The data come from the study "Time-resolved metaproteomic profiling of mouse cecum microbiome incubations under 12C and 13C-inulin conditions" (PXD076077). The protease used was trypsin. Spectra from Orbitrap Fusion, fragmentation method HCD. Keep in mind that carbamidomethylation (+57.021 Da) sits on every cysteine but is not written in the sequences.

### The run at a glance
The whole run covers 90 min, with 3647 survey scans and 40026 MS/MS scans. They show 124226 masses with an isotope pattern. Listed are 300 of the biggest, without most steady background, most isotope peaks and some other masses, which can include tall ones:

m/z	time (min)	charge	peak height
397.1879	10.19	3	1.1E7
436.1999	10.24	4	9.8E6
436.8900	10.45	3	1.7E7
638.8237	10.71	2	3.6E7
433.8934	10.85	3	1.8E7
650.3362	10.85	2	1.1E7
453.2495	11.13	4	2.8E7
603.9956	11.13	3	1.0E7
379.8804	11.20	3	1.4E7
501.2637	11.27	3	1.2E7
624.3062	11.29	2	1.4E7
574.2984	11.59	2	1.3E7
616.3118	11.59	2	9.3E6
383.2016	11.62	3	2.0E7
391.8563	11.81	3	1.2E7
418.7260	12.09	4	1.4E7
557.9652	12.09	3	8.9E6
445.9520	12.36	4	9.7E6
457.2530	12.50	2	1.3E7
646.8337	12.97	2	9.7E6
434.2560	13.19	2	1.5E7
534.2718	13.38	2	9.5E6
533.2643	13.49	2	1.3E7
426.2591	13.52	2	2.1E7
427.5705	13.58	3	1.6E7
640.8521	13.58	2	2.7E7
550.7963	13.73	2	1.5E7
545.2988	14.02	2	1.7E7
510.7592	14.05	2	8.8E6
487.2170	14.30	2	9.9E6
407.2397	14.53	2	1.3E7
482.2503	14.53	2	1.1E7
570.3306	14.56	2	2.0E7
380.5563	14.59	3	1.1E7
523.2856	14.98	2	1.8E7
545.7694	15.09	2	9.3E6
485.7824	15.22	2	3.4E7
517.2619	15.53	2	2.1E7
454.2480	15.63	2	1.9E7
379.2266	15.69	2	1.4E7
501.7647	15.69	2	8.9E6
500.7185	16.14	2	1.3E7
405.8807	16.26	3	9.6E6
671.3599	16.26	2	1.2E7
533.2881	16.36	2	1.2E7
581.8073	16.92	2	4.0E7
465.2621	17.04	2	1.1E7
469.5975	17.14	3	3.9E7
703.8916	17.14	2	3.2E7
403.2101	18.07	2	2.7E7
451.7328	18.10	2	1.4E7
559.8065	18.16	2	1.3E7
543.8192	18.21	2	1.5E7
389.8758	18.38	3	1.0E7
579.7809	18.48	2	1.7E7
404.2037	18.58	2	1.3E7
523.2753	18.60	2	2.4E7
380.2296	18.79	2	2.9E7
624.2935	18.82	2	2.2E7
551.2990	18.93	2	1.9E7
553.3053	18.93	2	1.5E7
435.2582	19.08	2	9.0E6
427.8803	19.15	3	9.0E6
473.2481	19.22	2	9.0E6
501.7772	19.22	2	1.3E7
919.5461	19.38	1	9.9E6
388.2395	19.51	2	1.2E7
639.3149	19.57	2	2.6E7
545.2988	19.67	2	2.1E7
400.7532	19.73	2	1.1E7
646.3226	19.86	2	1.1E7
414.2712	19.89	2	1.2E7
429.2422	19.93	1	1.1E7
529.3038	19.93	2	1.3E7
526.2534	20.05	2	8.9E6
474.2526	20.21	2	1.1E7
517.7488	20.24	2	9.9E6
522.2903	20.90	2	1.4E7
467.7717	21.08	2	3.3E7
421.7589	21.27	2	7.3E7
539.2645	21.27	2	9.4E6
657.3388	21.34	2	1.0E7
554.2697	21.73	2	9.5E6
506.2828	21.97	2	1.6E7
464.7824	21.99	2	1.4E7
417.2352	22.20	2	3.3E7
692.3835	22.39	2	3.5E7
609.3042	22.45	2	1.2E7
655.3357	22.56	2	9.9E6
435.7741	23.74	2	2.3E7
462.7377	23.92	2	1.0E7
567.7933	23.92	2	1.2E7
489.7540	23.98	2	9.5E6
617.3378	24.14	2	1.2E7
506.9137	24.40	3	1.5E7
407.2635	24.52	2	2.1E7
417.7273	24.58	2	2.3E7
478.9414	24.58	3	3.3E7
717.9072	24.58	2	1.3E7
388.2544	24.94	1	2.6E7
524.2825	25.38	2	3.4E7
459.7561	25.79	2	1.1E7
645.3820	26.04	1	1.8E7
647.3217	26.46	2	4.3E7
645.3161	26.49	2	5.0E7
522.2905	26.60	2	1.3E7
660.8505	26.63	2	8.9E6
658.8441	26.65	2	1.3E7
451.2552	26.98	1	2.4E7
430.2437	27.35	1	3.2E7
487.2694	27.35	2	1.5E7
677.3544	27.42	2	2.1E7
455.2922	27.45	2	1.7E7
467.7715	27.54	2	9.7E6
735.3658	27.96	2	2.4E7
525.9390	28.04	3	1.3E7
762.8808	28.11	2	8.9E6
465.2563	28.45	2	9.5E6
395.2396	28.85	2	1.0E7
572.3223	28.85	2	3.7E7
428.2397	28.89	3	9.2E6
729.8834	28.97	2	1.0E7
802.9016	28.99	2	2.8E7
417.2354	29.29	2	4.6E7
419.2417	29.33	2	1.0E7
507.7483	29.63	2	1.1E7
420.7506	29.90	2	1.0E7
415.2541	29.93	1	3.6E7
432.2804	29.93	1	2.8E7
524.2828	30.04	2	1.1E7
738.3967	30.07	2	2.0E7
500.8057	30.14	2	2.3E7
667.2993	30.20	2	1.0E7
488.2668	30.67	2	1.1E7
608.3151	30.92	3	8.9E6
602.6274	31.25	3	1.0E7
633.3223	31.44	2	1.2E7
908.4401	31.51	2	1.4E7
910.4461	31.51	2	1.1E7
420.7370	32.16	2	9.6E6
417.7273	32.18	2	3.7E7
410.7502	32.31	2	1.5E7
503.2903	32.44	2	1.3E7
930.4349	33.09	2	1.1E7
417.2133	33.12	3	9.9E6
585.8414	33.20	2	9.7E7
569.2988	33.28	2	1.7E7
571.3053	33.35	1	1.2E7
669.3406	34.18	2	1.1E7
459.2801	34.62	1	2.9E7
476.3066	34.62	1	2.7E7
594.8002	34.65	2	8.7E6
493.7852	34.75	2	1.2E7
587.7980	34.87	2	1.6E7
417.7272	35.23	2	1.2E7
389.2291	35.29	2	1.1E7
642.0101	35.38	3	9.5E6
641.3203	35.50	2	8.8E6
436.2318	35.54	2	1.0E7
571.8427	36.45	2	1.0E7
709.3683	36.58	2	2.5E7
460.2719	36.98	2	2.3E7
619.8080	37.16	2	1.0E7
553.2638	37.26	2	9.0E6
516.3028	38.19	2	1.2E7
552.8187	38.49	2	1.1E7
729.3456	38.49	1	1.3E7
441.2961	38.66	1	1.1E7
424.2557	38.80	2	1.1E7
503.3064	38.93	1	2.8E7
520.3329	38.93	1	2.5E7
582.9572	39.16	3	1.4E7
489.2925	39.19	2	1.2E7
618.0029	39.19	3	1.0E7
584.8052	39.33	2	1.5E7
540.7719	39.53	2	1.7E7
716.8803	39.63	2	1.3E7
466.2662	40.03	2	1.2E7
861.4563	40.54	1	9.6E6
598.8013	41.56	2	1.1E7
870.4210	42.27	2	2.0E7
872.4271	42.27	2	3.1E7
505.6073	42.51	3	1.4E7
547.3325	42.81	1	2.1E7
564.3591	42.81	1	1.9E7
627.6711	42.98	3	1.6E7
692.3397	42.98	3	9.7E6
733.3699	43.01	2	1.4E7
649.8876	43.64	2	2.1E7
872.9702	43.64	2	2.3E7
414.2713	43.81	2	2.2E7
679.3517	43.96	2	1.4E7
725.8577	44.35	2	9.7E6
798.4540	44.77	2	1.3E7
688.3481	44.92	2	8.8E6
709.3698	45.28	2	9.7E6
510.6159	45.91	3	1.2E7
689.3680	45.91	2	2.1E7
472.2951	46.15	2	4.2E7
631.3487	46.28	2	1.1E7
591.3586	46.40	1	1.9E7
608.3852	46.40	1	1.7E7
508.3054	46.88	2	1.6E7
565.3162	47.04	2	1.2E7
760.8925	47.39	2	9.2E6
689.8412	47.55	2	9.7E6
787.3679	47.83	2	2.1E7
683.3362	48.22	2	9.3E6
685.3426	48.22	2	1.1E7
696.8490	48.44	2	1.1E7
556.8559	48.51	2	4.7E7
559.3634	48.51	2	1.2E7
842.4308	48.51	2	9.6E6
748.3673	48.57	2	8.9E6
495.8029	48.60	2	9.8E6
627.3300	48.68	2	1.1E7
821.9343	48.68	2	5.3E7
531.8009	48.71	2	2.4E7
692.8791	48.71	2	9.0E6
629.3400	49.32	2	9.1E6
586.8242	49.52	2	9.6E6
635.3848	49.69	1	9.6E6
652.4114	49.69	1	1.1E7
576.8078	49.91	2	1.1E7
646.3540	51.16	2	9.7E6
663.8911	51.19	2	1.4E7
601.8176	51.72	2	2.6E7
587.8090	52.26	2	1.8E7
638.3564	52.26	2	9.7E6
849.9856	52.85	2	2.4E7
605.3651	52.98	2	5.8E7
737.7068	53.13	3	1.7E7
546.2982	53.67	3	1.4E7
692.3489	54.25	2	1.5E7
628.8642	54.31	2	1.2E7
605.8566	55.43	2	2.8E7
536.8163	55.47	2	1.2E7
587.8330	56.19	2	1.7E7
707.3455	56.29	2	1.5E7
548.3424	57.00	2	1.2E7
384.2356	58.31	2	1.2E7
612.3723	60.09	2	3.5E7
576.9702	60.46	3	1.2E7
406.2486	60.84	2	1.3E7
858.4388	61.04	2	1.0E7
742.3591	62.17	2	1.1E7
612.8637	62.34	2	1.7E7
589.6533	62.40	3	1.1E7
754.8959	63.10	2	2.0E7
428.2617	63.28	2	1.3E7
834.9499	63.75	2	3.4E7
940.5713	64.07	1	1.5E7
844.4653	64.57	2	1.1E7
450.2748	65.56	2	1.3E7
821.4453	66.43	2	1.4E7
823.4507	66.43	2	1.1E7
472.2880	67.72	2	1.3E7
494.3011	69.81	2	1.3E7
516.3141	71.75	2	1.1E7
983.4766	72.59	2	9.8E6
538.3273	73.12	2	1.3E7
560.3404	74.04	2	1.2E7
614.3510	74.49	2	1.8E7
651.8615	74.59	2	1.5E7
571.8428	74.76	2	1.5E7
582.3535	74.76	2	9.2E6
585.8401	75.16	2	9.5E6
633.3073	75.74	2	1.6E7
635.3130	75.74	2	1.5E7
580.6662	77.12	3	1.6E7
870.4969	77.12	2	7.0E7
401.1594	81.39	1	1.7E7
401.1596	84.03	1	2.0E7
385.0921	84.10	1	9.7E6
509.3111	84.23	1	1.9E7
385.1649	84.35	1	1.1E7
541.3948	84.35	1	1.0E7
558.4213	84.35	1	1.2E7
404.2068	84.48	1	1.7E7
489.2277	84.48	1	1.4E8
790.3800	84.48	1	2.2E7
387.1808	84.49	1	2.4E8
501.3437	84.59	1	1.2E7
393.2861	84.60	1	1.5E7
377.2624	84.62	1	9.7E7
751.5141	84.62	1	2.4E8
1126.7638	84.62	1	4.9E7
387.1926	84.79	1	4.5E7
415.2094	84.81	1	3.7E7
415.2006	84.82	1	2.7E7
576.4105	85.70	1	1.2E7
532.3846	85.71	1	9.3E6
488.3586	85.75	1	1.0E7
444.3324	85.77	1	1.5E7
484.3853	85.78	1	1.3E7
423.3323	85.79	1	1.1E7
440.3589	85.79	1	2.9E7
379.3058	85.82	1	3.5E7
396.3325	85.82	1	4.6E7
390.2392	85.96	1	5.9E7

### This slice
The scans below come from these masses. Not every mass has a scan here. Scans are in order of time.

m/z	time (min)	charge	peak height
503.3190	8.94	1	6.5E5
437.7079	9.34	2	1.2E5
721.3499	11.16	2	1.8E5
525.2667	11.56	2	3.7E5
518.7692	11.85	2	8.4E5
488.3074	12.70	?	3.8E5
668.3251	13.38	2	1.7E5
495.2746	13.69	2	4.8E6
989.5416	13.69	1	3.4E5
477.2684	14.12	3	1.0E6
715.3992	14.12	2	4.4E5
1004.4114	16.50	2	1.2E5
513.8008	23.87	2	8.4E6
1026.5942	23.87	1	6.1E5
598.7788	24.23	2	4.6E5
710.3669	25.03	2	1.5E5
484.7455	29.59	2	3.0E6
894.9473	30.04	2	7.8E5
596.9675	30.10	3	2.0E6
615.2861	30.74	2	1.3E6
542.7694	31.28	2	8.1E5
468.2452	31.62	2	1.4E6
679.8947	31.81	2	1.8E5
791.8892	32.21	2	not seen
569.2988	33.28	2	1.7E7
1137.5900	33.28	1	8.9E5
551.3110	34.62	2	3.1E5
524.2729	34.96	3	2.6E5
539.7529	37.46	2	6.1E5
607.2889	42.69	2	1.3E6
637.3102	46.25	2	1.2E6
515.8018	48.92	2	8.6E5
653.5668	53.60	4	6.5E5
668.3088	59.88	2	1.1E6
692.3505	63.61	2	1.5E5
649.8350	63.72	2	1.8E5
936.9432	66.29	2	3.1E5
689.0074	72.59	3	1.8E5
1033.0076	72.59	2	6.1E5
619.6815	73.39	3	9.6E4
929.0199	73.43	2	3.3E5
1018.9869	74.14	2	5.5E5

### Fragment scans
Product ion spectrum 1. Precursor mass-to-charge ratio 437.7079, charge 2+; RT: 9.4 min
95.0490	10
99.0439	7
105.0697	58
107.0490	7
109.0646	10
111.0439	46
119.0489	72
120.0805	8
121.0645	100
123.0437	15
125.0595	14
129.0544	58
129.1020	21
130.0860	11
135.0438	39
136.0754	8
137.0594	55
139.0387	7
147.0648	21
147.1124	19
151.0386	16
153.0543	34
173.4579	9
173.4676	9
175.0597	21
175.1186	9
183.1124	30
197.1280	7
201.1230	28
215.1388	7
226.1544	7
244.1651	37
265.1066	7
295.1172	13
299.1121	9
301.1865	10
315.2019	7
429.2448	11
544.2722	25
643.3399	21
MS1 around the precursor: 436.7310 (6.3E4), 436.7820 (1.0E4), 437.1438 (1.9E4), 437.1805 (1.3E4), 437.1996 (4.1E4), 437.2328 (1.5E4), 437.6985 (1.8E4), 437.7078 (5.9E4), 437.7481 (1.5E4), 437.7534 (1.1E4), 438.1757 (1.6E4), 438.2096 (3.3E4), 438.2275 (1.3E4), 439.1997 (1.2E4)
Interpreted peaks:
147.1124  y1 +K
244.1651  y2 +P
301.1865  y3 +G
129.1020  y1-H2O
130.0860  y1-NH3
226.1544  y2-H2O
Possible peptides:
* QGCDIGPK: 90%

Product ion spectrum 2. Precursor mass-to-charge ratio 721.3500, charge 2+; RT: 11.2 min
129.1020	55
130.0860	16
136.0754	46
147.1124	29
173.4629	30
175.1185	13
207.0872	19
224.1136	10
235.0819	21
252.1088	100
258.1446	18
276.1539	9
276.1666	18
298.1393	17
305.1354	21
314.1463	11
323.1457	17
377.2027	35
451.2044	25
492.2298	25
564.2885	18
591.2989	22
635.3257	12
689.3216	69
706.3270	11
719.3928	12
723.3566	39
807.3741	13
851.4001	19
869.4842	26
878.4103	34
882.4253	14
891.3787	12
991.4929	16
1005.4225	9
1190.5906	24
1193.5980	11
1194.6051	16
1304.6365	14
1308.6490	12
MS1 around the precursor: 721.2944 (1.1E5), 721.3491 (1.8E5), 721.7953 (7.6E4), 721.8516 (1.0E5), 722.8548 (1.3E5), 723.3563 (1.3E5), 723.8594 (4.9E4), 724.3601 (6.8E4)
Interpreted peaks:
147.1124  y1 +K
276.1539  y2 +E
377.2027  y3 +T
492.2298  y4 +D
591.2989  y5 +V
706.3270  y6 +D
807.3741  y7 +T
878.4103  y8 +A
991.4929  y9 +I
1190.5906  y11 +AQ
1304.6365  y12 +N
252.1088  b2 +HN
323.1457  b3 +A
451.2044  b4 +Q
564.2885  b5 +I
635.3257  b6 +A
851.4001  b8 +TD
129.1020  y1-H2O
130.0860  y1-NH3
258.1446  y2-H2O
235.0819  b2-NH3
305.1354  b3-H2O
224.1136  a2
314.1463  internal-NAQ
Possible peptides:
* HNAQIATDVDTEK: 99%

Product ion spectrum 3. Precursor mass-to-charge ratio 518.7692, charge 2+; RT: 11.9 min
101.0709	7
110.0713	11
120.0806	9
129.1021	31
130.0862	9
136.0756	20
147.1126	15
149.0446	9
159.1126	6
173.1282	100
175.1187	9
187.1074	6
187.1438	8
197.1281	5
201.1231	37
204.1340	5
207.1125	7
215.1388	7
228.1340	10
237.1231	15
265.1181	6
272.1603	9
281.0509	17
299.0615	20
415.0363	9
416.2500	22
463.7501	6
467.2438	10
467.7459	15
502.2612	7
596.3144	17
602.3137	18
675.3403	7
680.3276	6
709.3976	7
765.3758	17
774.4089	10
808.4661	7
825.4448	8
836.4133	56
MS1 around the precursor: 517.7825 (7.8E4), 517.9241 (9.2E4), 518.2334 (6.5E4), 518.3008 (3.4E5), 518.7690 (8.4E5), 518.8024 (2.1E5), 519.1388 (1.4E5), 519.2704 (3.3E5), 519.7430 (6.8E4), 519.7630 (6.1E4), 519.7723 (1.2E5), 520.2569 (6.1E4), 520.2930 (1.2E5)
Interpreted peaks:
147.1126  y1 +K
416.2500  y4 +PTA
602.3137  y6 +GE
765.3758  y7 +Y
836.4133  y8 +A
201.1231  b2 +TV
272.1603  b3 +A
129.1021  y1-H2O
130.0862  y1-NH3
173.1282  a2
136.0756  Y immonium
Possible peptides:
* TVAYGEPTAK: 99%

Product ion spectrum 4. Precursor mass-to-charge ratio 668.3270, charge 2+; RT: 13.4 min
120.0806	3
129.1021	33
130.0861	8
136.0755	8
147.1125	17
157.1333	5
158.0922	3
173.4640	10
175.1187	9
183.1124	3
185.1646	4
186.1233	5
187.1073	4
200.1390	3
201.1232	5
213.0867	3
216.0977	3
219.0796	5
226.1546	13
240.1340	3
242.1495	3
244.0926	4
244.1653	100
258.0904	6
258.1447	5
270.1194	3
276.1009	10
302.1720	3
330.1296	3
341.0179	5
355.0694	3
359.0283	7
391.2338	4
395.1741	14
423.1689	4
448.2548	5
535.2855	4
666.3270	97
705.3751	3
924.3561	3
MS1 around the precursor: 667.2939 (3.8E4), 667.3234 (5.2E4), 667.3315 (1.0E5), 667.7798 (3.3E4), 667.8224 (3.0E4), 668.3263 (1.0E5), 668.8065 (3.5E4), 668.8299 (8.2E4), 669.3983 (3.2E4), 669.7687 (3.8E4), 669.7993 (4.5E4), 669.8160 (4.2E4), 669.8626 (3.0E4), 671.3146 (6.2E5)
Interpreted peaks:
147.1125  y1 +K
924.3561  y8
200.1390  b2 +KA
129.1021  y1-H2O
130.0861  y1-NH3
183.1124  b2-NH3
Possible peptides:
* KALVEVDGDM[Oxidation]DK: 90%

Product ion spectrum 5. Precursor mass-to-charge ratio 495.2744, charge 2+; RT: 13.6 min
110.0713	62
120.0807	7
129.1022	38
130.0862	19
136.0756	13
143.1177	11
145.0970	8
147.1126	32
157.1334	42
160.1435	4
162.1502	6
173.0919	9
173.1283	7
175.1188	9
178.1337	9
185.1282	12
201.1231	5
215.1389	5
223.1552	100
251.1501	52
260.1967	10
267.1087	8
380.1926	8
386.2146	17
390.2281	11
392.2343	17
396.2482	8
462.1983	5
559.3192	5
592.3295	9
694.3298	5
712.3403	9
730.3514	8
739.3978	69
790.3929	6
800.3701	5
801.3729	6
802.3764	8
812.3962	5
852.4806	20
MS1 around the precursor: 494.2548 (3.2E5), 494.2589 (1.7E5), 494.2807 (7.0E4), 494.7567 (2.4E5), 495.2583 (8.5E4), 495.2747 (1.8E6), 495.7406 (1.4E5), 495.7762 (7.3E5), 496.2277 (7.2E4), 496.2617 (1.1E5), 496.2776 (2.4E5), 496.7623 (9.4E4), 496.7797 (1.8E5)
Interpreted peaks:
147.1126  y1 +K
260.1967  y2 +I
592.3295  y6
739.3978  y7 +F
852.4806  y8 +I
251.1501  b2 +HI
730.3514  b7
129.1022  y1-H2O
130.0862  y1-NH3
712.3403  b7-H2O
223.1552  a2
215.1389  internal-TI
110.0713  H immonium
120.0807  F immonium
Possible peptides:
* HIFGSSTIK: 99%

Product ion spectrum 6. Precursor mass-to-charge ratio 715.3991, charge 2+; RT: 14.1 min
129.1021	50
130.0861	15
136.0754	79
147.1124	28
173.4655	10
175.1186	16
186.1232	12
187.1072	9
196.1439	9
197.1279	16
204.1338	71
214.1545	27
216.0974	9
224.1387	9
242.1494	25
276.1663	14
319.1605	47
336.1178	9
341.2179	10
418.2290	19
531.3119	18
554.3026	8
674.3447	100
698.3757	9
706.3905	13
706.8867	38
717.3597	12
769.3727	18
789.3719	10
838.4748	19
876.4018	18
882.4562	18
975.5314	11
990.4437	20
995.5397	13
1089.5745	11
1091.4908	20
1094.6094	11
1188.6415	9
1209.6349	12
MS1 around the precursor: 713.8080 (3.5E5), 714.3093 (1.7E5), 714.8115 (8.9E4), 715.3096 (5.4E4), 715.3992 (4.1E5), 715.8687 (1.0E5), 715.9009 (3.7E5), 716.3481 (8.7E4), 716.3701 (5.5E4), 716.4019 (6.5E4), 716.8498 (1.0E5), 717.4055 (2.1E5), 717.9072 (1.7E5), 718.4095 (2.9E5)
Interpreted peaks:
147.1124  y1 +K
204.1338  y2 +G
319.1605  y3 +D
418.2290  y4 +V
531.3119  y5 +L
838.4748  y8 +GHI
975.5314  y9 +H
1089.5745  y10 +N
1188.6415  y11 +V
242.1494  b2 +QL
341.2179  b3 +V
129.1021  y1-H2O
130.0861  y1-NH3
186.1232  y2-H2O
187.1072  y2-NH3
224.1387  b2-H2O
769.3727  b7-NH3
882.4562  b8-NH3
995.5397  b9-NH3
1094.6094  b10-NH3
1209.6349  b11-NH3
214.1545  a2
706.3905  parent-H2O++
706.8867  parent-NH3++
Possible peptides:
* QLVNHGHILVDGK: 99%

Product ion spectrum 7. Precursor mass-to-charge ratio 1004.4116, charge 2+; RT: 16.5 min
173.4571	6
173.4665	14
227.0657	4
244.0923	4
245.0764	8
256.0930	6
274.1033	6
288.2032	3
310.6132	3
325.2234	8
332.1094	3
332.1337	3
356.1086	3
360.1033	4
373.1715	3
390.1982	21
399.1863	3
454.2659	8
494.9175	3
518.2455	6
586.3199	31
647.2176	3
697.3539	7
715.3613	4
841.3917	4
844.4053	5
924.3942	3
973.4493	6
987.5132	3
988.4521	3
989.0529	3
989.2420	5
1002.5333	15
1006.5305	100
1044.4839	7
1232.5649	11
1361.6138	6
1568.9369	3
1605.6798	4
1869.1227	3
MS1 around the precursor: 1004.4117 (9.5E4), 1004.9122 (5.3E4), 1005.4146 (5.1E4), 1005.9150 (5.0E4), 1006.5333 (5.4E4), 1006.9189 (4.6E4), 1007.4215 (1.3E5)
Interpreted peaks:
390.1982  y3 +KEN
586.3199  y5 +PV
715.3613  y6 +E
844.4053  y7 +E
973.4493  y8 +E
1044.4839  y9 +A
1232.5649  y11 +ST
1361.6138  y12 +E
1605.6798  y14 +DE
274.1033  b3 +ASD
647.2176  b6 +EDE
244.0923  y2-H2O
245.0764  y2-NH3
373.1715  y3-NH3
697.3539  y6-H2O
256.0930  b3-H2O
325.2234  internal-PVK
332.1094  internal-SDE
360.1033  internal-DED
454.2659  internal-EPVK
Possible peptides:
* ASDEDEESTAEEEPVKEN: 99%

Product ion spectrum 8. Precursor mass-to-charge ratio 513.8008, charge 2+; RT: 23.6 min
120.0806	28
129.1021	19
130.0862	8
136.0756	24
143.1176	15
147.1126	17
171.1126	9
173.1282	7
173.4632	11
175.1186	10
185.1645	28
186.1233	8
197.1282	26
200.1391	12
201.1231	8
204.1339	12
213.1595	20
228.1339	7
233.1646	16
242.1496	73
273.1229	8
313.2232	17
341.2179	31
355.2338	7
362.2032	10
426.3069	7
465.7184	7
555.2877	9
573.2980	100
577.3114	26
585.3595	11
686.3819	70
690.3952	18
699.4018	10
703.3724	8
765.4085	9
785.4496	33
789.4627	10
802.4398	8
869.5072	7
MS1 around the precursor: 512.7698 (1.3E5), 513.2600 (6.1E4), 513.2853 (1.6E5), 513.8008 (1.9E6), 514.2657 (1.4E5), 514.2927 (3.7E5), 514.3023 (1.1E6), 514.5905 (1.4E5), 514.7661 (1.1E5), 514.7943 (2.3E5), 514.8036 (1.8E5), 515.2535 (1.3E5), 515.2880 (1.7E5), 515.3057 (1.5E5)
Interpreted peaks:
147.1126  y1 +K
204.1339  y2 +G
362.2032  y4 +GT
573.2980  y6 +PN
686.3819  y7 +L
785.4496  y8 +V
242.1496  b3 +GAL
341.2179  b4 +V
129.1021  y1-H2O
130.0862  y1-NH3
186.1233  y2-H2O
555.2877  y6-H2O
313.2232  a4
185.1645  internal-LV-CO
213.1595  internal-LV
Possible peptides:
* GALVLPNGTGK: 99%

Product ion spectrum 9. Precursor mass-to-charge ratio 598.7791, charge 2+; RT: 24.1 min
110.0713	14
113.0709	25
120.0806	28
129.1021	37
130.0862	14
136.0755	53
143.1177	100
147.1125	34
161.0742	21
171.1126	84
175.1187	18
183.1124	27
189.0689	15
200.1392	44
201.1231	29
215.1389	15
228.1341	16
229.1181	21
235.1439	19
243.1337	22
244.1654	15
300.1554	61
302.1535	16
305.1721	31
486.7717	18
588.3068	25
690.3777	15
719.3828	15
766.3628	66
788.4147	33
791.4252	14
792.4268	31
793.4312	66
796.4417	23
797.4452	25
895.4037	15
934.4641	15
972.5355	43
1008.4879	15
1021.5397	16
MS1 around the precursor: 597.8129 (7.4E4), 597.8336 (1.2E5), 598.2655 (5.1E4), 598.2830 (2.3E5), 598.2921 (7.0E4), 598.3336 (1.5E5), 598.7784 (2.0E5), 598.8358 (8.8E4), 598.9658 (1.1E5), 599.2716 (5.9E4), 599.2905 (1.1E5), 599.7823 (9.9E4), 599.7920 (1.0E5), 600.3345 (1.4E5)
Interpreted peaks:
147.1125  y1 +K
766.3628  y6
895.4037  y7 +E
1008.4879  y8 +L
189.0689  b2 +GM
302.1535  b3 +L
129.1021  y1-H2O
130.0862  y1-NH3
161.0742  a2
136.0755  Y immonium
Possible peptides:
* GMLEPTYEEK: 90%

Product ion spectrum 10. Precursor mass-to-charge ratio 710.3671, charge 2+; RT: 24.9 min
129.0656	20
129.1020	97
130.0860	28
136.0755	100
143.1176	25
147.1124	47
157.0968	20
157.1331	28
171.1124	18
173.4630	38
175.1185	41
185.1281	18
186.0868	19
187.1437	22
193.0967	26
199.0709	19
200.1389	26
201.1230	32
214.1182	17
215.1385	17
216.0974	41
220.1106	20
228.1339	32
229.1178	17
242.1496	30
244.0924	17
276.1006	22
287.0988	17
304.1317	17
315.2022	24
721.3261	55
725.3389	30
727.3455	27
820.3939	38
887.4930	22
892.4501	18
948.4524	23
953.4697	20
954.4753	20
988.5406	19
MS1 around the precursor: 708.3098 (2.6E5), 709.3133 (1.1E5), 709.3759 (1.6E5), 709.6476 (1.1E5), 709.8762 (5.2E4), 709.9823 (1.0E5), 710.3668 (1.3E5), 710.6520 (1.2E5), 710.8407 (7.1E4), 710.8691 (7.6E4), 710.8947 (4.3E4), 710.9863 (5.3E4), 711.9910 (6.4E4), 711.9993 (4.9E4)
Interpreted peaks:
147.1124  y1 +K
887.4930  y8
988.5406  y9 +T
157.0968  b2 +GV
304.1317  b3 +M[Oxidation]
130.0860  y1-NH3
129.1020  a2
Possible peptides:
* GVM[Oxidation]QTSNALNQLK: 90%

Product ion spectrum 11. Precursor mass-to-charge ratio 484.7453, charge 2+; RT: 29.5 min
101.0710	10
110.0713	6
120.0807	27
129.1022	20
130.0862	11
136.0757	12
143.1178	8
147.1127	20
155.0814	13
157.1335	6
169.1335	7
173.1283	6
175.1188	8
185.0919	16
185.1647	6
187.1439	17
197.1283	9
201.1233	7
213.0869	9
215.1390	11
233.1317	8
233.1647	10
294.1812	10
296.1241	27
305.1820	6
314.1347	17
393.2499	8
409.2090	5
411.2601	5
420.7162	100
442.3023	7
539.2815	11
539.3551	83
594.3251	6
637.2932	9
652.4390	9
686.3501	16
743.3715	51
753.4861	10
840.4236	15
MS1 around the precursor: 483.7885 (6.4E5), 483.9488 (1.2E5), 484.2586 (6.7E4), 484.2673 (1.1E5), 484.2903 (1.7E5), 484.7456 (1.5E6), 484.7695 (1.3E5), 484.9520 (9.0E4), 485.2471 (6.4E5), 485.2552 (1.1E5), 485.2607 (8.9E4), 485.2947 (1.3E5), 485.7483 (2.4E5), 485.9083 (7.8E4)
Interpreted peaks:
147.1127  y1 +K
305.1820  y3 +GT
539.2815  y5 +SF
686.3501  y6 +F
743.3715  y7 +G
840.4236  y8 +P
420.7162  y8++
129.1022  y1-H2O
130.0862  y1-NH3
101.0710  a2
155.0814  internal-PG
120.0807  F immonium
Possible peptides:
* GAPGFSFGTK: 99%

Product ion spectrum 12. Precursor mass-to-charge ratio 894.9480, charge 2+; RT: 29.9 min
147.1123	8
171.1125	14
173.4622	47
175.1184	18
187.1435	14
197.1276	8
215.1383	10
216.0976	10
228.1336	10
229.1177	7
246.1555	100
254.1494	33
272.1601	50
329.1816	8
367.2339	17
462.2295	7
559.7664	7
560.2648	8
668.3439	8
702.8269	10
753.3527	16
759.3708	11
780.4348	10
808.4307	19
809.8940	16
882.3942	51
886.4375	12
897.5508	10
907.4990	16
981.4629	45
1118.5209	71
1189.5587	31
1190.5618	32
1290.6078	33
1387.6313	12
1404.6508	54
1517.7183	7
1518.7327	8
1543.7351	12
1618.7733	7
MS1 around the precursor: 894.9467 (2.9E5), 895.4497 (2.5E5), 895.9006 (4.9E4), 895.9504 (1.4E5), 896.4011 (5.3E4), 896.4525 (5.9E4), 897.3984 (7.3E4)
Interpreted peaks:
175.1184  y1 +R
246.1555  y2 +A
462.2295  y4 +TD
753.3527  y6 +YQ
882.3942  y7 +E
981.4629  y8 +V
1118.5209  y9 +H
559.7664  y9++
1189.5587  y10 +A
1290.6078  y11 +T
1404.6508  y12 +N
702.8269  y12++
759.3708  y13++ +I
1618.7733  y14 +T
809.8940  y14++
171.1125  b2 +GI
272.1601  b3 +T
808.4307  b8
907.4990  b9 +V
1543.7351  b14
1387.6313  y12-NH3
254.1494  b3-H2O
367.2339  b4-H2O
780.4348  a8
886.4375  parent-NH3++
187.1435  internal-IT-CO
197.1276  internal-IT-H2O
215.1383  internal-IT
216.0976  internal-NT
228.1336  internal-IN
229.1177  internal-VE
329.1816  internal-TIN
560.2648  y9++ isotope
1190.5618  y10 isotope
Possible peptides:
* GITINTAHVEYQTDAR: 99%

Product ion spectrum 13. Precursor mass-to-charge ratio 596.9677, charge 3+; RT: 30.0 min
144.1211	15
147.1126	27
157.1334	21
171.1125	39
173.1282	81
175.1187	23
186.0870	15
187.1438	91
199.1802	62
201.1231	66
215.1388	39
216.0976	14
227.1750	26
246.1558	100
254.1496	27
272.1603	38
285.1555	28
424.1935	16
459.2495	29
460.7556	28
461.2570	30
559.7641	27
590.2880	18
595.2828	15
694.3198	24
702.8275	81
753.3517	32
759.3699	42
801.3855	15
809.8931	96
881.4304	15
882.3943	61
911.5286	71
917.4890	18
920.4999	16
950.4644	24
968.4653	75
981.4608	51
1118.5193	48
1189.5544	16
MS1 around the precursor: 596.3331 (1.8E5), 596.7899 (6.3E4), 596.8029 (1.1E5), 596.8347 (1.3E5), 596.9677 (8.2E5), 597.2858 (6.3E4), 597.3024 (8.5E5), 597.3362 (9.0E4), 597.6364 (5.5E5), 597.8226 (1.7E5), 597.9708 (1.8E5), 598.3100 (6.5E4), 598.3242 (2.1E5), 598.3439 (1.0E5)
The same neutral mass as scan 12, at another charge and at about the same time. Recurring here: that scan's y7, y8, y9, y9++, y10, y12++, y13++ and y14++.
Interpreted peaks:
175.1187  y1 +R
246.1558  y2 +A
590.2880  y5 +QTD
753.3517  y6 +Y
882.3943  y7 +E
981.4608  y8 +V
1118.5193  y9 +H
559.7641  y9++
1189.5544  y10 +A
595.2828  y10++
702.8275  y12++ +NT
759.3699  y13++ +I
809.8931  y14++ +T
171.1125  b2 +GI
272.1603  b3 +T
694.3198  y12-NH3++
801.3855  y14-NH3++
254.1496  b3-H2O
187.1438  internal-IT-CO
215.1388  internal-IT
216.0976  internal-NT
424.1935  internal-NTAH
Possible peptides:
* GITINTAHVEYQTDAR: 95%

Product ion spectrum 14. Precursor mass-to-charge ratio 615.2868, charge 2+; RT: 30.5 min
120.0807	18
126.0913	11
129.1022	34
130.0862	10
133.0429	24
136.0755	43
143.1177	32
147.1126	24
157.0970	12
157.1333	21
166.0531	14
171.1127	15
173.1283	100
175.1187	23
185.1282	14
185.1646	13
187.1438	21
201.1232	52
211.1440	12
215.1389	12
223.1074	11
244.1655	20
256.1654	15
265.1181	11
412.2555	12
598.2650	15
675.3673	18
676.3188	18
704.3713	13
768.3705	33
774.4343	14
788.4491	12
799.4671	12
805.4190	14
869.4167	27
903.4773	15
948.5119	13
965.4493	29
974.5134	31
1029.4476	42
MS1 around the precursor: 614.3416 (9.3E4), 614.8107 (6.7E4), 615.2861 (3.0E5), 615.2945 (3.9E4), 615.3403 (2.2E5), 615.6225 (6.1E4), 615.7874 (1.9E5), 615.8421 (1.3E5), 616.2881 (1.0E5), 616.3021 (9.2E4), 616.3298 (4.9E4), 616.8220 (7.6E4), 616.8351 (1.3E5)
Interpreted peaks:
175.1187  y1 +R
598.2650  y4 +EM[Oxidation]F
768.3705  y6 +GI
869.4167  y7 +T
1029.4476  y8 +C
201.1232  b2 +TV
704.3713  y6-CH4SO
805.4190  y7-CH4SO
965.4493  y8-CH4SO
173.1283  a2
120.0807  F immonium
133.0429  C(cam) immonium
Possible peptides:
* TVCTGIEM[Oxidation]FR: 99%

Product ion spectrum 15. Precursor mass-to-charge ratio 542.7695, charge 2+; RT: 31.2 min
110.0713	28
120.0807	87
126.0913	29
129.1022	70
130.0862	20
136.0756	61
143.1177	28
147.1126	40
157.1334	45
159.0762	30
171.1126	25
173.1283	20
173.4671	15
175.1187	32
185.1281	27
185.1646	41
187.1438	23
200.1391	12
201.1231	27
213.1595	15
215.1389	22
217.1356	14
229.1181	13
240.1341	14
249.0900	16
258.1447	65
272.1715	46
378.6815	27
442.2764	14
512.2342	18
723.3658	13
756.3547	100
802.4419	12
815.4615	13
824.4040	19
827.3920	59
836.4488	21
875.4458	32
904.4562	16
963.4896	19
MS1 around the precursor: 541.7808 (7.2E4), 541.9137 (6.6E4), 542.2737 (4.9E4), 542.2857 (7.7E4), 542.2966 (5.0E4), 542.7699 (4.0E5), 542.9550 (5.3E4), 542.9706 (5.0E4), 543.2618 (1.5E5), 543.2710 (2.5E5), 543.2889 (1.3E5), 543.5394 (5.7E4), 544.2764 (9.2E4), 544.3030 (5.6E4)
Interpreted peaks:
147.1126  y1 +K
512.2342  y4 +YSD
756.3547  y6 +PF
378.6815  y6++
827.3920  y7 +A
258.1447  b3 +SGI
129.1022  y1-H2O
130.0862  y1-NH3
240.1341  b3-H2O
120.0807  F immonium
136.0756  Y immonium
Possible peptides:
* SGIAPFYSDK: 90%

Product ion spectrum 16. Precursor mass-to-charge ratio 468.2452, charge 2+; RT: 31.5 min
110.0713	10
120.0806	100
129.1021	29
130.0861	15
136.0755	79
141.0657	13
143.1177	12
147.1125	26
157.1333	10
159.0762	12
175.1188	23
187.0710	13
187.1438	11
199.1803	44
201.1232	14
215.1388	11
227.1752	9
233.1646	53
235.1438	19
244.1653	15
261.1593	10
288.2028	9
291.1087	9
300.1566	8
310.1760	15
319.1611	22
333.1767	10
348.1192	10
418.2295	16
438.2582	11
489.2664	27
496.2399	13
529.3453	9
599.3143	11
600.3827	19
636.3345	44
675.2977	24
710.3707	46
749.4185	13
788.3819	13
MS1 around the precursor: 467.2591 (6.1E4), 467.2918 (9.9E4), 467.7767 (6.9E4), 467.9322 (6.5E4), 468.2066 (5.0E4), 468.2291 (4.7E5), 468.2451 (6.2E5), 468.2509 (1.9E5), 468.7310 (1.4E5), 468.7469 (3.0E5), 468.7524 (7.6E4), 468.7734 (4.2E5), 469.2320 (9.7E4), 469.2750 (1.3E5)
Interpreted peaks:
147.1125  y1 +K
319.1611  y3 +GD
418.2295  y4 +V
489.2664  y5 +A
636.3345  y6 +F
749.4185  y7 +I
187.0710  b2 +AD
300.1566  b3 +I
129.1021  y1-H2O
130.0861  y1-NH3
599.3143  b6-H2O
159.0762  a2
120.0806  F immonium
Possible peptides:
* ADIFAVGDK: 75%
* ADLFVAGDK: 20%
More than one peptide fits the precursor and some of the fragments.

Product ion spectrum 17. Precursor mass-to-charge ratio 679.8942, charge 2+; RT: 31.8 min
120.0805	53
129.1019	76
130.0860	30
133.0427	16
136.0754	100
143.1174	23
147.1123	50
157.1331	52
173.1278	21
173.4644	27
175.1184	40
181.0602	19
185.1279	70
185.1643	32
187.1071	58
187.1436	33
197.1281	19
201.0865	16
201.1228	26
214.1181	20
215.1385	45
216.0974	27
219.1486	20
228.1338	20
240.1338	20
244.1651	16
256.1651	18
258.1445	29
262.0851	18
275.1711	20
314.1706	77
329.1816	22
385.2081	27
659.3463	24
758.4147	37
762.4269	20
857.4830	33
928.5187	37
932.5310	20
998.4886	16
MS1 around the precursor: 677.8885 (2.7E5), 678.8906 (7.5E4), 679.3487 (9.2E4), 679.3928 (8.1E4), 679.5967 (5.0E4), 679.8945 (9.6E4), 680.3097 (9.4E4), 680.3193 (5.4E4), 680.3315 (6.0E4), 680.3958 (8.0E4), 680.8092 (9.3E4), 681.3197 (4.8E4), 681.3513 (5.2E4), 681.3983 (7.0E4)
Interpreted peaks: no ion series assigned
Possible peptides: unidentified

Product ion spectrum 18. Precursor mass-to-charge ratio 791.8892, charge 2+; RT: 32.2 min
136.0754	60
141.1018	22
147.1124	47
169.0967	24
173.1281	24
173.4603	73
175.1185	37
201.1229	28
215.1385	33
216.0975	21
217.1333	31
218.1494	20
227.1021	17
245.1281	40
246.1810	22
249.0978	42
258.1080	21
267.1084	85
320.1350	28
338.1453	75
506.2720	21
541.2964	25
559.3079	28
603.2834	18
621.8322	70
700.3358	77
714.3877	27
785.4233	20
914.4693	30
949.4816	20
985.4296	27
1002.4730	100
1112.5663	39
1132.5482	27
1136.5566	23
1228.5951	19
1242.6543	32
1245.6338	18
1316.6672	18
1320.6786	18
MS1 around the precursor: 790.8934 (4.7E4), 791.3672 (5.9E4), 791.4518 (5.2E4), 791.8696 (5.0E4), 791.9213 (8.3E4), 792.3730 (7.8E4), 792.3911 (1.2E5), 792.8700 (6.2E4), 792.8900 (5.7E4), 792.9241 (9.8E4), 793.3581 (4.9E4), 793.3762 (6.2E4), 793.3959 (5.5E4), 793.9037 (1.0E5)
Interpreted peaks:
147.1124  y1 +K
218.1494  y2 +A
1132.5482  y11
1245.6338  y12 +I
1316.6672  y13 +A
267.1084  b2 +EH
338.1453  b3 +A
201.1229  y2-NH3
1228.5951  y12-NH3
249.0978  b2-H2O
320.1350  b3-H2O
Possible peptides:
* EHAITDLNAAVDDAK: 90%

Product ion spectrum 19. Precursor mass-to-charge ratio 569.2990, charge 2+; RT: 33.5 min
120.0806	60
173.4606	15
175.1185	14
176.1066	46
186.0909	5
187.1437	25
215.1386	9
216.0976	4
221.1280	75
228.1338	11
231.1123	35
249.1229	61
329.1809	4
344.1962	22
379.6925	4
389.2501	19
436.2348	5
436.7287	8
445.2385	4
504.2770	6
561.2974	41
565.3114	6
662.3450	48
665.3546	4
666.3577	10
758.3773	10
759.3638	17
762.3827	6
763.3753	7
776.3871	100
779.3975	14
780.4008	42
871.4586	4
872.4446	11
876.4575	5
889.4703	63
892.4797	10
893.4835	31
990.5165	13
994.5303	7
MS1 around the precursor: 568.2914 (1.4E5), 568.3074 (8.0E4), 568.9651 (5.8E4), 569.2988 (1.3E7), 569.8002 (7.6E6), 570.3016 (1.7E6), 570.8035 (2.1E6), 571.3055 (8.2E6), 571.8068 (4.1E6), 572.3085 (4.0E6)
Interpreted peaks:
175.1185  y1 +R
389.2501  y3 +TI
504.2770  y4 +D
561.2974  y5 +G
662.3450  y6 +T
776.3871  y7 +N
889.4703  y8 +I
445.2385  y8++
990.5165  y9 +T
249.1229  b2 +FT
758.3773  y7-H2O
759.3638  y7-NH3
379.6925  y7-H2O++
871.4586  y8-H2O
872.4446  y8-NH3
436.2348  y8-H2O++
436.7287  y8-NH3++
231.1123  b2-H2O
344.1962  b3-H2O
221.1280  a2
187.1437  internal-TI-CO
215.1386  internal-TI
216.0976  internal-NT
228.1338  internal-IN
329.1809  internal-TIN
120.0806  F immonium
Possible peptides:
* FTINTGDTIR: 99%

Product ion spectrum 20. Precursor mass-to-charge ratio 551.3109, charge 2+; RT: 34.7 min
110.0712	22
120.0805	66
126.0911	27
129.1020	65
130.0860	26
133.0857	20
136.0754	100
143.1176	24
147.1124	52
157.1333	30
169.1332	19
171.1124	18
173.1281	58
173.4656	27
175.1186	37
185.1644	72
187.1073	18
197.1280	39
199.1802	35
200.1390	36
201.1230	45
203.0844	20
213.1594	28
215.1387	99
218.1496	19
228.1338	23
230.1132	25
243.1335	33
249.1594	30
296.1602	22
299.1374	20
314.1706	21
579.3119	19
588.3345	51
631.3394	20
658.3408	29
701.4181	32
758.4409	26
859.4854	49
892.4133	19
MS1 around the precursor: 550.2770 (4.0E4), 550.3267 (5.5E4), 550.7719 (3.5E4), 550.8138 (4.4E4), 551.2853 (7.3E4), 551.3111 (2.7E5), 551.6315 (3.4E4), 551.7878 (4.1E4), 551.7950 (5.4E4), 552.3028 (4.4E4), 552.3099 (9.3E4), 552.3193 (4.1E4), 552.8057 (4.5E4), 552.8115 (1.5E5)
Interpreted peaks:
147.1124  y1 +K
218.1496  y2 +A
588.3345  y5 +EQL
701.4181  y6 +L
859.4854  y8 +AS
243.1335  b2 +LE
314.1706  b3 +A
129.1020  y1-H2O
130.0860  y1-NH3
200.1390  y2-H2O
201.1230  y2-NH3
296.1602  b3-H2O
215.1387  a2
Possible peptides:
* LEASLEQLAK: 55%
* EITGLGLAEAK: 35%
More than one peptide fits the precursor and some of the fragments.

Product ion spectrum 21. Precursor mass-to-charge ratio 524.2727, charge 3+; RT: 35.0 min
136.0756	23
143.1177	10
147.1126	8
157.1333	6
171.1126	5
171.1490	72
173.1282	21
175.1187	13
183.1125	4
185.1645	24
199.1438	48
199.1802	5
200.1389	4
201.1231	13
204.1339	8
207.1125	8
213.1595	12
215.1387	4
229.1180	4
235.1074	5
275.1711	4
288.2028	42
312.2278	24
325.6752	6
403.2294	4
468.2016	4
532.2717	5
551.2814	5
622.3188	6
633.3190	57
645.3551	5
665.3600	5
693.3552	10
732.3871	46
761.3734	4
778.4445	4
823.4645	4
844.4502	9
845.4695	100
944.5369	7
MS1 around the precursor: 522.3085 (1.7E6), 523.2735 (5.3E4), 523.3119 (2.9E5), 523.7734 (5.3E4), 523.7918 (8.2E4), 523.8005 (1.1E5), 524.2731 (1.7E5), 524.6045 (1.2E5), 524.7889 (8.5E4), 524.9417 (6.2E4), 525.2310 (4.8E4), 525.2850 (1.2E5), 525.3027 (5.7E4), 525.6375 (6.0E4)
Interpreted peaks:
147.1126  y1 +K
204.1339  y2 +G
275.1711  y3 +A
551.2814  y5 +FE
622.3188  y6 +A
693.3552  y7 +A
171.1126  b2 +VA
468.2016  b4 +HC
761.3734  b7-H2O
143.1177  a2
Possible peptides:
* VAHCPITVAAFEAGK: 90%

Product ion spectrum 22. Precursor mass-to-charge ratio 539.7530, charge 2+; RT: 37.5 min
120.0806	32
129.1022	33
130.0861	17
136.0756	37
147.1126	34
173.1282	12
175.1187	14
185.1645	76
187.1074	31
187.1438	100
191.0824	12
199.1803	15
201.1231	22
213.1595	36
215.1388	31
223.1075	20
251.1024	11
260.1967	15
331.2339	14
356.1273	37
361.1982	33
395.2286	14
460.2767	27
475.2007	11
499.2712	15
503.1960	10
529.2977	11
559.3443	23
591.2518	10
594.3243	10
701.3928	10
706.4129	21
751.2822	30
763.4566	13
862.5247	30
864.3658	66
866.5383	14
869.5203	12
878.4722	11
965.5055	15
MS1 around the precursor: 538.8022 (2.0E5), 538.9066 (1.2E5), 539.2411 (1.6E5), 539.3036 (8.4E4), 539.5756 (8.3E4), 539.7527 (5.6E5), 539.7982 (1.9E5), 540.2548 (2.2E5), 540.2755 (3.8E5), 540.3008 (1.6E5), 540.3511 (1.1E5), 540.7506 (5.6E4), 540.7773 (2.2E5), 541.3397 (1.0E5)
Interpreted peaks:
175.1187  y1 +R
361.1982  y2 +W
591.2518  y4 +DD
751.2822  y5 +C
864.3658  y6 +L
215.1388  b2 +TI
187.1438  a2
Possible peptides:
* TILCDDWR: 99%

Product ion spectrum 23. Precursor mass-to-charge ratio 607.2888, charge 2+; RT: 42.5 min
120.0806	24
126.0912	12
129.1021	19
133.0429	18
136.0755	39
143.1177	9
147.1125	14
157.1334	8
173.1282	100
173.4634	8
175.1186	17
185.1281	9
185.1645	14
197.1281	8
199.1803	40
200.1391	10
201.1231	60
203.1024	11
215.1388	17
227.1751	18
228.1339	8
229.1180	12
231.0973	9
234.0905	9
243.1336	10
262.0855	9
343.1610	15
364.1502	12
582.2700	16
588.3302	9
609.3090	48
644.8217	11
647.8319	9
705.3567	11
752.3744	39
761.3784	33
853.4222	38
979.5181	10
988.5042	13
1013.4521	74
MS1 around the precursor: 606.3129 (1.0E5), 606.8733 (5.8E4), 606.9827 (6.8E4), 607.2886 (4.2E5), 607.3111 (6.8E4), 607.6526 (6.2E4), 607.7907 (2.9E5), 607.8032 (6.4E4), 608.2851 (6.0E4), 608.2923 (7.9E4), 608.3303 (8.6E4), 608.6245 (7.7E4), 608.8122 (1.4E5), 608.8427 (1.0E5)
Compared with scan 14, this peptide measures about 16.00 Da lighter. Recurring here: scan 14's b2 and y1. Shifted by that mass: that scan's y4 to 582.2700, y6 to 752.3744, y7 to 853.4222, y8 to 1013.4521.
Interpreted peaks:
175.1186  y1 +R
582.2700  y4 +EMF
752.3744  y6 +GI
853.4222  y7 +T
1013.4521  y8 +C
201.1231  b2 +TV
173.1282  a2
215.1388  internal-IE-CO
234.0905  internal-CT-CO
243.1336  internal-IE
262.0855  internal-CT
120.0806  F immonium
133.0429  C(cam) immonium
Possible peptides:
* TVCTGIEMFR: 99%

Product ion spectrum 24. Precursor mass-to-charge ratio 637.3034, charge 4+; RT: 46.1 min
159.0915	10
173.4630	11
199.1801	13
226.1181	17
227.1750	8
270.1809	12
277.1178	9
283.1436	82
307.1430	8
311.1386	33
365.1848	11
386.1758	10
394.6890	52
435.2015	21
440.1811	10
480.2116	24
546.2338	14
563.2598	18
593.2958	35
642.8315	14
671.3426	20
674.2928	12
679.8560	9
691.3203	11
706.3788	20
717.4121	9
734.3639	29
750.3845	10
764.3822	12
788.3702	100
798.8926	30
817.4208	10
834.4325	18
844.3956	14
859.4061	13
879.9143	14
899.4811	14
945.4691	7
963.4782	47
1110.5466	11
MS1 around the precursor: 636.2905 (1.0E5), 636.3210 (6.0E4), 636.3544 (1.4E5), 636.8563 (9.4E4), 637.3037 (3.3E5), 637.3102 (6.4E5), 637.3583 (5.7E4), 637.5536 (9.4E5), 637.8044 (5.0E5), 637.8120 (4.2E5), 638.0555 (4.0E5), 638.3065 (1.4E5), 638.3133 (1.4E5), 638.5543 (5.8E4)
Interpreted peaks:
307.1430  y2 +CK
435.2015  y4 +GA
563.2598  y5 +Q
691.3203  y6 +Q
788.3702  y7 +P
394.6890  y7++
859.4061  y8 +A
593.2958  b11++
642.8315  b12++ +V
671.3426  b13++ +G
764.3822  b14++ +W
844.3956  b15++ +C
879.9143  b16++ +A
546.2338  y5-NH3
674.2928  y6-NH3
386.1758  y7-NH3++
1110.5466  b10-H2O
226.1181  internal-PQ
159.0915  W immonium
Possible peptides:
* KIEDISGFTHGVGWCAPQQGACK: 75%
* EIKDISGFTHGVGWCAPQQGACK: 10%
More than one peptide fits the precursor and some of the fragments.

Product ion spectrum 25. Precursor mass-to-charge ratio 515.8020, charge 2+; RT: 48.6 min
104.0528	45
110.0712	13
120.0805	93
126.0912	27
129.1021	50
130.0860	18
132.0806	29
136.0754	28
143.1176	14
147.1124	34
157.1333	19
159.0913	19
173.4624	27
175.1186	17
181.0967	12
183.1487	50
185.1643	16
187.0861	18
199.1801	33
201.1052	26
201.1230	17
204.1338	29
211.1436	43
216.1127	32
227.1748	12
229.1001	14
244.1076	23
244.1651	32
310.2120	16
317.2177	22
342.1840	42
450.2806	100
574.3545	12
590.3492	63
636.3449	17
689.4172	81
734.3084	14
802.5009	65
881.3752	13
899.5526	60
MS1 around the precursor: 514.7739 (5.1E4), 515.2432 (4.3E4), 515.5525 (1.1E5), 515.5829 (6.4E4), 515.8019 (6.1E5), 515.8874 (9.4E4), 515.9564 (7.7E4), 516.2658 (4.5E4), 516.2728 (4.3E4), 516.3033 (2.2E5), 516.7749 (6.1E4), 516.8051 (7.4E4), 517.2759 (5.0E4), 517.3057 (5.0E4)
Interpreted peaks:
147.1124  y1 +K
204.1338  y2 +G
317.2177  y3 +L
590.3492  y6 +SSV
689.4172  y7 +V
802.5009  y8 +L
899.5526  y9 +P
450.2806  y9++
229.1001  b2 +MP
342.1840  b3 +L
129.1021  y1-H2O
130.0860  y1-NH3
201.1052  a2
183.1487  internal-PL-CO
211.1436  internal-PL
310.2120  internal-PLV
104.0528  M immonium
Possible peptides:
* MPLVSSVLGK: 99%

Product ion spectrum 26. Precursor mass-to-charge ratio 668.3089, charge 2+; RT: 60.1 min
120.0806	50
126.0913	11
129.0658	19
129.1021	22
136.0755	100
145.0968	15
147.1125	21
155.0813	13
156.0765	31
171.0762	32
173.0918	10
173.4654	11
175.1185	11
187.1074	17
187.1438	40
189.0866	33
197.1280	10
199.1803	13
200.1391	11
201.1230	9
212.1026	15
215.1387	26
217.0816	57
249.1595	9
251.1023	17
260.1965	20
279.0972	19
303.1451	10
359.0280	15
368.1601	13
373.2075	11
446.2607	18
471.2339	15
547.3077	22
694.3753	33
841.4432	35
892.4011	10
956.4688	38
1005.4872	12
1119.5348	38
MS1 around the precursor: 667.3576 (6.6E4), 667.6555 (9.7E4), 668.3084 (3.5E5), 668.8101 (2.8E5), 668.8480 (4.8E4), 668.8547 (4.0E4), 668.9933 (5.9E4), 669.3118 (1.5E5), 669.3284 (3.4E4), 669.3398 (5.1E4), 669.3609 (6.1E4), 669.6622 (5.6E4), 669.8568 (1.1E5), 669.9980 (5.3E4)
Interpreted peaks:
147.1125  y1 +K
260.1965  y2 +L
446.2607  y4 +GE
547.3077  y5 +T
694.3753  y6 +F
841.4432  y7 +F
956.4688  y8 +D
1119.5348  y9 +Y
217.0816  b2 +TD
129.1021  y1-H2O
189.0866  a2
251.1023  internal-DY-CO
279.0972  internal-DY
120.0806  F immonium
136.0755  Y immonium
Possible peptides:
* TDYDFFTGELK: 99%

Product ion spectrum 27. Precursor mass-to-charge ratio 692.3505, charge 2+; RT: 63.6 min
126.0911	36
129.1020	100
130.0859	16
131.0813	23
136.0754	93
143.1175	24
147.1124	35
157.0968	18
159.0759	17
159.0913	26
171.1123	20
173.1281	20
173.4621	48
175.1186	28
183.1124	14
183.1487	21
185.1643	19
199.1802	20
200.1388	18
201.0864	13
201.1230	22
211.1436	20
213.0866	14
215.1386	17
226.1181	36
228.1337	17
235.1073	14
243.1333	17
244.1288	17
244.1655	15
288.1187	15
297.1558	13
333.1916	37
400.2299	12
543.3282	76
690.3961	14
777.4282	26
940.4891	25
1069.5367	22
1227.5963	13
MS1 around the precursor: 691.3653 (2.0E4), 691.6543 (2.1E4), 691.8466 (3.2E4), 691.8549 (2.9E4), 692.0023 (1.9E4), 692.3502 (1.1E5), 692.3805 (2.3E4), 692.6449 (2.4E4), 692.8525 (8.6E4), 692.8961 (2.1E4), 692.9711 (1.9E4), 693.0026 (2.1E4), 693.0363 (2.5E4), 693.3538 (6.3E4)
Interpreted peaks:
147.1124  y1 +K
333.1916  y2 +W
543.3282  y4 +PL
690.3961  y5 +F
777.4282  y6 +S
940.4891  y7 +Y
1069.5367  y8 +E
1227.5963  y10 +SA
157.0968  b2 +GV
244.1288  b3 +S
130.0859  y1-NH3
226.1181  b3-H2O
297.1558  b4-H2O
129.1020  a2
131.0813  internal-SA-CO
159.0759  internal-SA
183.1487  internal-PL-CO
201.0864  internal-AE
211.1436  internal-PL
235.1073  internal-SF
288.1187  internal-SAE
136.0754  Y immonium
159.0913  W immonium
Possible peptides:
* GVSAEYSFPLWK: 99%

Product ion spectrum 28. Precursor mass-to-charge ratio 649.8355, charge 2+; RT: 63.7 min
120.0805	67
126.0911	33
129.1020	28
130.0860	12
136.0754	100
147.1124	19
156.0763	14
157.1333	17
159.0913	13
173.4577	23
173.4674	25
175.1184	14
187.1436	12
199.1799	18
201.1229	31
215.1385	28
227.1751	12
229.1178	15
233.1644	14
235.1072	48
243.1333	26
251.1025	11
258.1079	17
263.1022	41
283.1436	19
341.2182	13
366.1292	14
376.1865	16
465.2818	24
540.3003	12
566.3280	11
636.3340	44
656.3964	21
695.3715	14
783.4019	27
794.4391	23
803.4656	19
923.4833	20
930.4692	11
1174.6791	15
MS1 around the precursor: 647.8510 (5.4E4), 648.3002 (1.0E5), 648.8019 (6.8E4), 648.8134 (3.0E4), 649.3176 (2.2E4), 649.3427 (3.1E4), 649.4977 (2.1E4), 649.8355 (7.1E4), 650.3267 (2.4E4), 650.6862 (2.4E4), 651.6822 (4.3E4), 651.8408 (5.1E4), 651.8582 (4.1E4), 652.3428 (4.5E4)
Interpreted peaks:
156.0763  y1 +H
465.2818  y4 +PVL
566.3280  y5 +T
695.3715  y6 +E
794.4391  y7 +V
923.4833  y8 +E
263.1022  b2 +DF
376.1865  b3 +L
235.1072  a2
120.0805  F immonium
Possible peptides:
* DFLEVETPVLH: 99%

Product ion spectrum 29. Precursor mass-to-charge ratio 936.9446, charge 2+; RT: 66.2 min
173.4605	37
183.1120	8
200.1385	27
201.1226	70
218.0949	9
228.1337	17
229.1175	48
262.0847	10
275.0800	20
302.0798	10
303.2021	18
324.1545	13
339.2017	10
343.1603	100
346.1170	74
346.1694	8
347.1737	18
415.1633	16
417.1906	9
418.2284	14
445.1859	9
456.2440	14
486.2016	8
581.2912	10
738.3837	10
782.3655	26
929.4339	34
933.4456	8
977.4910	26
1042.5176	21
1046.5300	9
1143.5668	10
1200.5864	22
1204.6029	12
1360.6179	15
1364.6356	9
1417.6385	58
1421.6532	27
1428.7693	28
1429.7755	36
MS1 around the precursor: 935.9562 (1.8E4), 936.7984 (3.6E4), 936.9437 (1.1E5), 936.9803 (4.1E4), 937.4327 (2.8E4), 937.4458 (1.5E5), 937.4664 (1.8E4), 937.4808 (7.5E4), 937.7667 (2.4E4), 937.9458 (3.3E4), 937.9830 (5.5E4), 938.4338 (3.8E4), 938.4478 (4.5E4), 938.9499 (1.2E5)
Interpreted peaks:
303.2021  y3 +GVK
418.2284  y4 +D
581.2912  y5 +Y
782.3655  y7 +SN
929.4339  y8 +F
1042.5176  y9 +I
1143.5668  y10 +T
1200.5864  y11 +G
1360.6179  y12 +C
1417.6385  y13 +G
229.1175  b2 +DI
343.1603  b3 +N
456.2440  b4 +I
201.1226  a2
200.1385  internal-IN-CO
228.1337  internal-IN
275.0800  internal-GCG
445.1859  internal-NIGC
Possible peptides:
* DINIGCGTIFSNYDGVK: 99%

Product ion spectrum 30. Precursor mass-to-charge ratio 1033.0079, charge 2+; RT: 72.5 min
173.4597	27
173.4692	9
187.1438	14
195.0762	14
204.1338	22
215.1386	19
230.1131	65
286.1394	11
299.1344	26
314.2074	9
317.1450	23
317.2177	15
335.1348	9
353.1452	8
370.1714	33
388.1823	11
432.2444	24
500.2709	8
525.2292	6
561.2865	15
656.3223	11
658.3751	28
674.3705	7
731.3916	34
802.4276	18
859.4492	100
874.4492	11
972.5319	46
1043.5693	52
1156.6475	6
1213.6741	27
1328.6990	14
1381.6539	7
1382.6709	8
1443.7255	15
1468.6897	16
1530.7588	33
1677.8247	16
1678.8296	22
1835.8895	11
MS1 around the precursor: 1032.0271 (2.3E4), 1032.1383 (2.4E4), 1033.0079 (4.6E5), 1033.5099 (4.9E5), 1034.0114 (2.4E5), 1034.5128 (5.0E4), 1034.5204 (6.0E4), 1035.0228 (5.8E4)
Interpreted peaks:
204.1338  y2 +GK
317.2177  y3 +L
432.2444  y4 +D
561.2865  y5 +E
674.3705  y6 +L
731.3916  y7 +G
802.4276  y8 +A
859.4492  y9 +G
972.5319  y10 +I
1043.5693  y11 +A
1156.6475  y12 +L
1213.6741  y13 +G
1328.6990  y14 +D
1443.7255  y15 +D
1530.7588  y16 +S
1677.8247  y17 +F
1835.8895  y19 +SA
230.1131  b2 +TQ
317.1450  b3 +S
388.1823  b4 +A
299.1344  b3-H2O
370.1714  b4-H2O
286.1394  internal-DGL
1678.8296  y17 isotope
Possible peptides:
* TQSAFSDDGLAIGAGLEDLGK: 99%

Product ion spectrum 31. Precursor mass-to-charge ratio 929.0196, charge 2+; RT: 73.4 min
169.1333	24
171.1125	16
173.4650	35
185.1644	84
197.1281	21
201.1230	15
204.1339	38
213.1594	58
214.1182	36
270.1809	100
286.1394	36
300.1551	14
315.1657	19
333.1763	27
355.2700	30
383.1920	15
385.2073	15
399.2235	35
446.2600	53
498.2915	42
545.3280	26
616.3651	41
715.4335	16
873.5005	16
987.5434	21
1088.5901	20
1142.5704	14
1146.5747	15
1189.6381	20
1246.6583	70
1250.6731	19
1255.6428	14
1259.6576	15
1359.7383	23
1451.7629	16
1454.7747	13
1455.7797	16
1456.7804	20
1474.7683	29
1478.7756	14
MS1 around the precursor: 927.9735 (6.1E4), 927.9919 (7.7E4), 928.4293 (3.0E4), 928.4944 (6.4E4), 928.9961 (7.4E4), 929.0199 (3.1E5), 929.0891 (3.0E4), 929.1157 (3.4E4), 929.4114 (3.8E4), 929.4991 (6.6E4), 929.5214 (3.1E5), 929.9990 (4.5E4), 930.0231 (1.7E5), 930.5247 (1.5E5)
Interpreted peaks:
204.1339  y2 +GK
333.1763  y3 +E
446.2600  y4 +L
545.3280  y5 +V
616.3651  y6 +A
715.4335  y7 +V
873.5005  y9 +SA
987.5434  y10 +N
1088.5901  y11 +T
1189.6381  y12 +T
1246.6583  y13 +G
1359.7383  y14 +L
1474.7683  y15 +D
213.1594  b2 +VI
270.1809  b3 +G
498.2915  b5 +ID
315.1657  y3-H2O
185.1644  a2
171.1125  internal-IG
286.1394  internal-GID
300.1551  internal-LEG
399.2235  internal-IGID
Possible peptides:
* VIGIDLGTTNSAVAVLEGK: 99%

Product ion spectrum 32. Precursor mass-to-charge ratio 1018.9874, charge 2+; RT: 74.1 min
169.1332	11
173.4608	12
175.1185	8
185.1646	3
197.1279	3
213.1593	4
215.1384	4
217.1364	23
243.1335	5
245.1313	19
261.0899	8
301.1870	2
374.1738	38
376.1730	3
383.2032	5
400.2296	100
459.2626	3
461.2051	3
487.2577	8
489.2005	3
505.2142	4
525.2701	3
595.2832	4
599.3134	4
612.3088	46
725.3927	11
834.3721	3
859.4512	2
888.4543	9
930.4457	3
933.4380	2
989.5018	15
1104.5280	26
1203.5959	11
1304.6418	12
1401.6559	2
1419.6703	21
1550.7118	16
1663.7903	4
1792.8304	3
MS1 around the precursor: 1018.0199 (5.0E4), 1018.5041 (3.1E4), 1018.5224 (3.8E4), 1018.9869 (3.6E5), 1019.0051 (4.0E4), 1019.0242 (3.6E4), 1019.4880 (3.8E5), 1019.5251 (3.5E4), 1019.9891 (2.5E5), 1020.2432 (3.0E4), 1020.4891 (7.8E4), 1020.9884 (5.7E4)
Interpreted peaks: no ion series assigned
Possible peptides: unknown

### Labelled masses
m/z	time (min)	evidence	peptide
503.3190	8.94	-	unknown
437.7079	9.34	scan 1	QGCDIGPK
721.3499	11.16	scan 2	HNAQIATDVDTEK
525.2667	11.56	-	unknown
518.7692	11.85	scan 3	TVAYGEPTAK
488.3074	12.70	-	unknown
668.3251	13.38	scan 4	KALVEVDGDM[Oxidation]DK
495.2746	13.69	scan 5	HIFGSSTIK
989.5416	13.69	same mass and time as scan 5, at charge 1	HIFGSSTIK
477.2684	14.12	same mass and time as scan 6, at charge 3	QLVNHGHILVDGK
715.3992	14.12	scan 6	QLVNHGHILVDGK
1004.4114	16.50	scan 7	ASDEDEESTAEEEPVKEN
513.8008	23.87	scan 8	GALVLPNGTGK
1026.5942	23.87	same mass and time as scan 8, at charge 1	GALVLPNGTGK
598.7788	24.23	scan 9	GMLEPTYEEK
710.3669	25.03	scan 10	GVM[Oxidation]QTSNALNQLK
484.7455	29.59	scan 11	GAPGFSFGTK
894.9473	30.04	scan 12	GITINTAHVEYQTDAR
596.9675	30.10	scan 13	GITINTAHVEYQTDAR
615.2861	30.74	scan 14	TVCTGIEM[Oxidation]FR
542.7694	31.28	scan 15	SGIAPFYSDK
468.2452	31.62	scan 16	ADIFAVGDK (uncertain)
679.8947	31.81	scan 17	unknown
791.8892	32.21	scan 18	EHAITDLNAAVDDAK
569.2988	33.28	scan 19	FTINTGDTIR
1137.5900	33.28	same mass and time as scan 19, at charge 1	FTINTGDTIR
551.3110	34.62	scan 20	LEASLEQLAK (uncertain)
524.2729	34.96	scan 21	VAHCPITVAAFEAGK
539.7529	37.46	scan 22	TILCDDWR
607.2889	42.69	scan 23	TVCTGIEMFR
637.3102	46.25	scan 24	KIEDISGFTHGVGWCAPQQGACK (uncertain)
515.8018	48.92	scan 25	MPLVSSVLGK
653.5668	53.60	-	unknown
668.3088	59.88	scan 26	TDYDFFTGELK
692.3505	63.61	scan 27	GVSAEYSFPLWK
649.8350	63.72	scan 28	DFLEVETPVLH
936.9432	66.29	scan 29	DINIGCGTIFSNYDGVK
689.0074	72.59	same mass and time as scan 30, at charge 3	TQSAFSDDGLAIGAGLEDLGK
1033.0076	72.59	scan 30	TQSAFSDDGLAIGAGLEDLGK
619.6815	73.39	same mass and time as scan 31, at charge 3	VIGIDLGTTNSAVAVLEGK
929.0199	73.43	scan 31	VIGIDLGTTNSAVAVLEGK
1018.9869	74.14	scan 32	unknown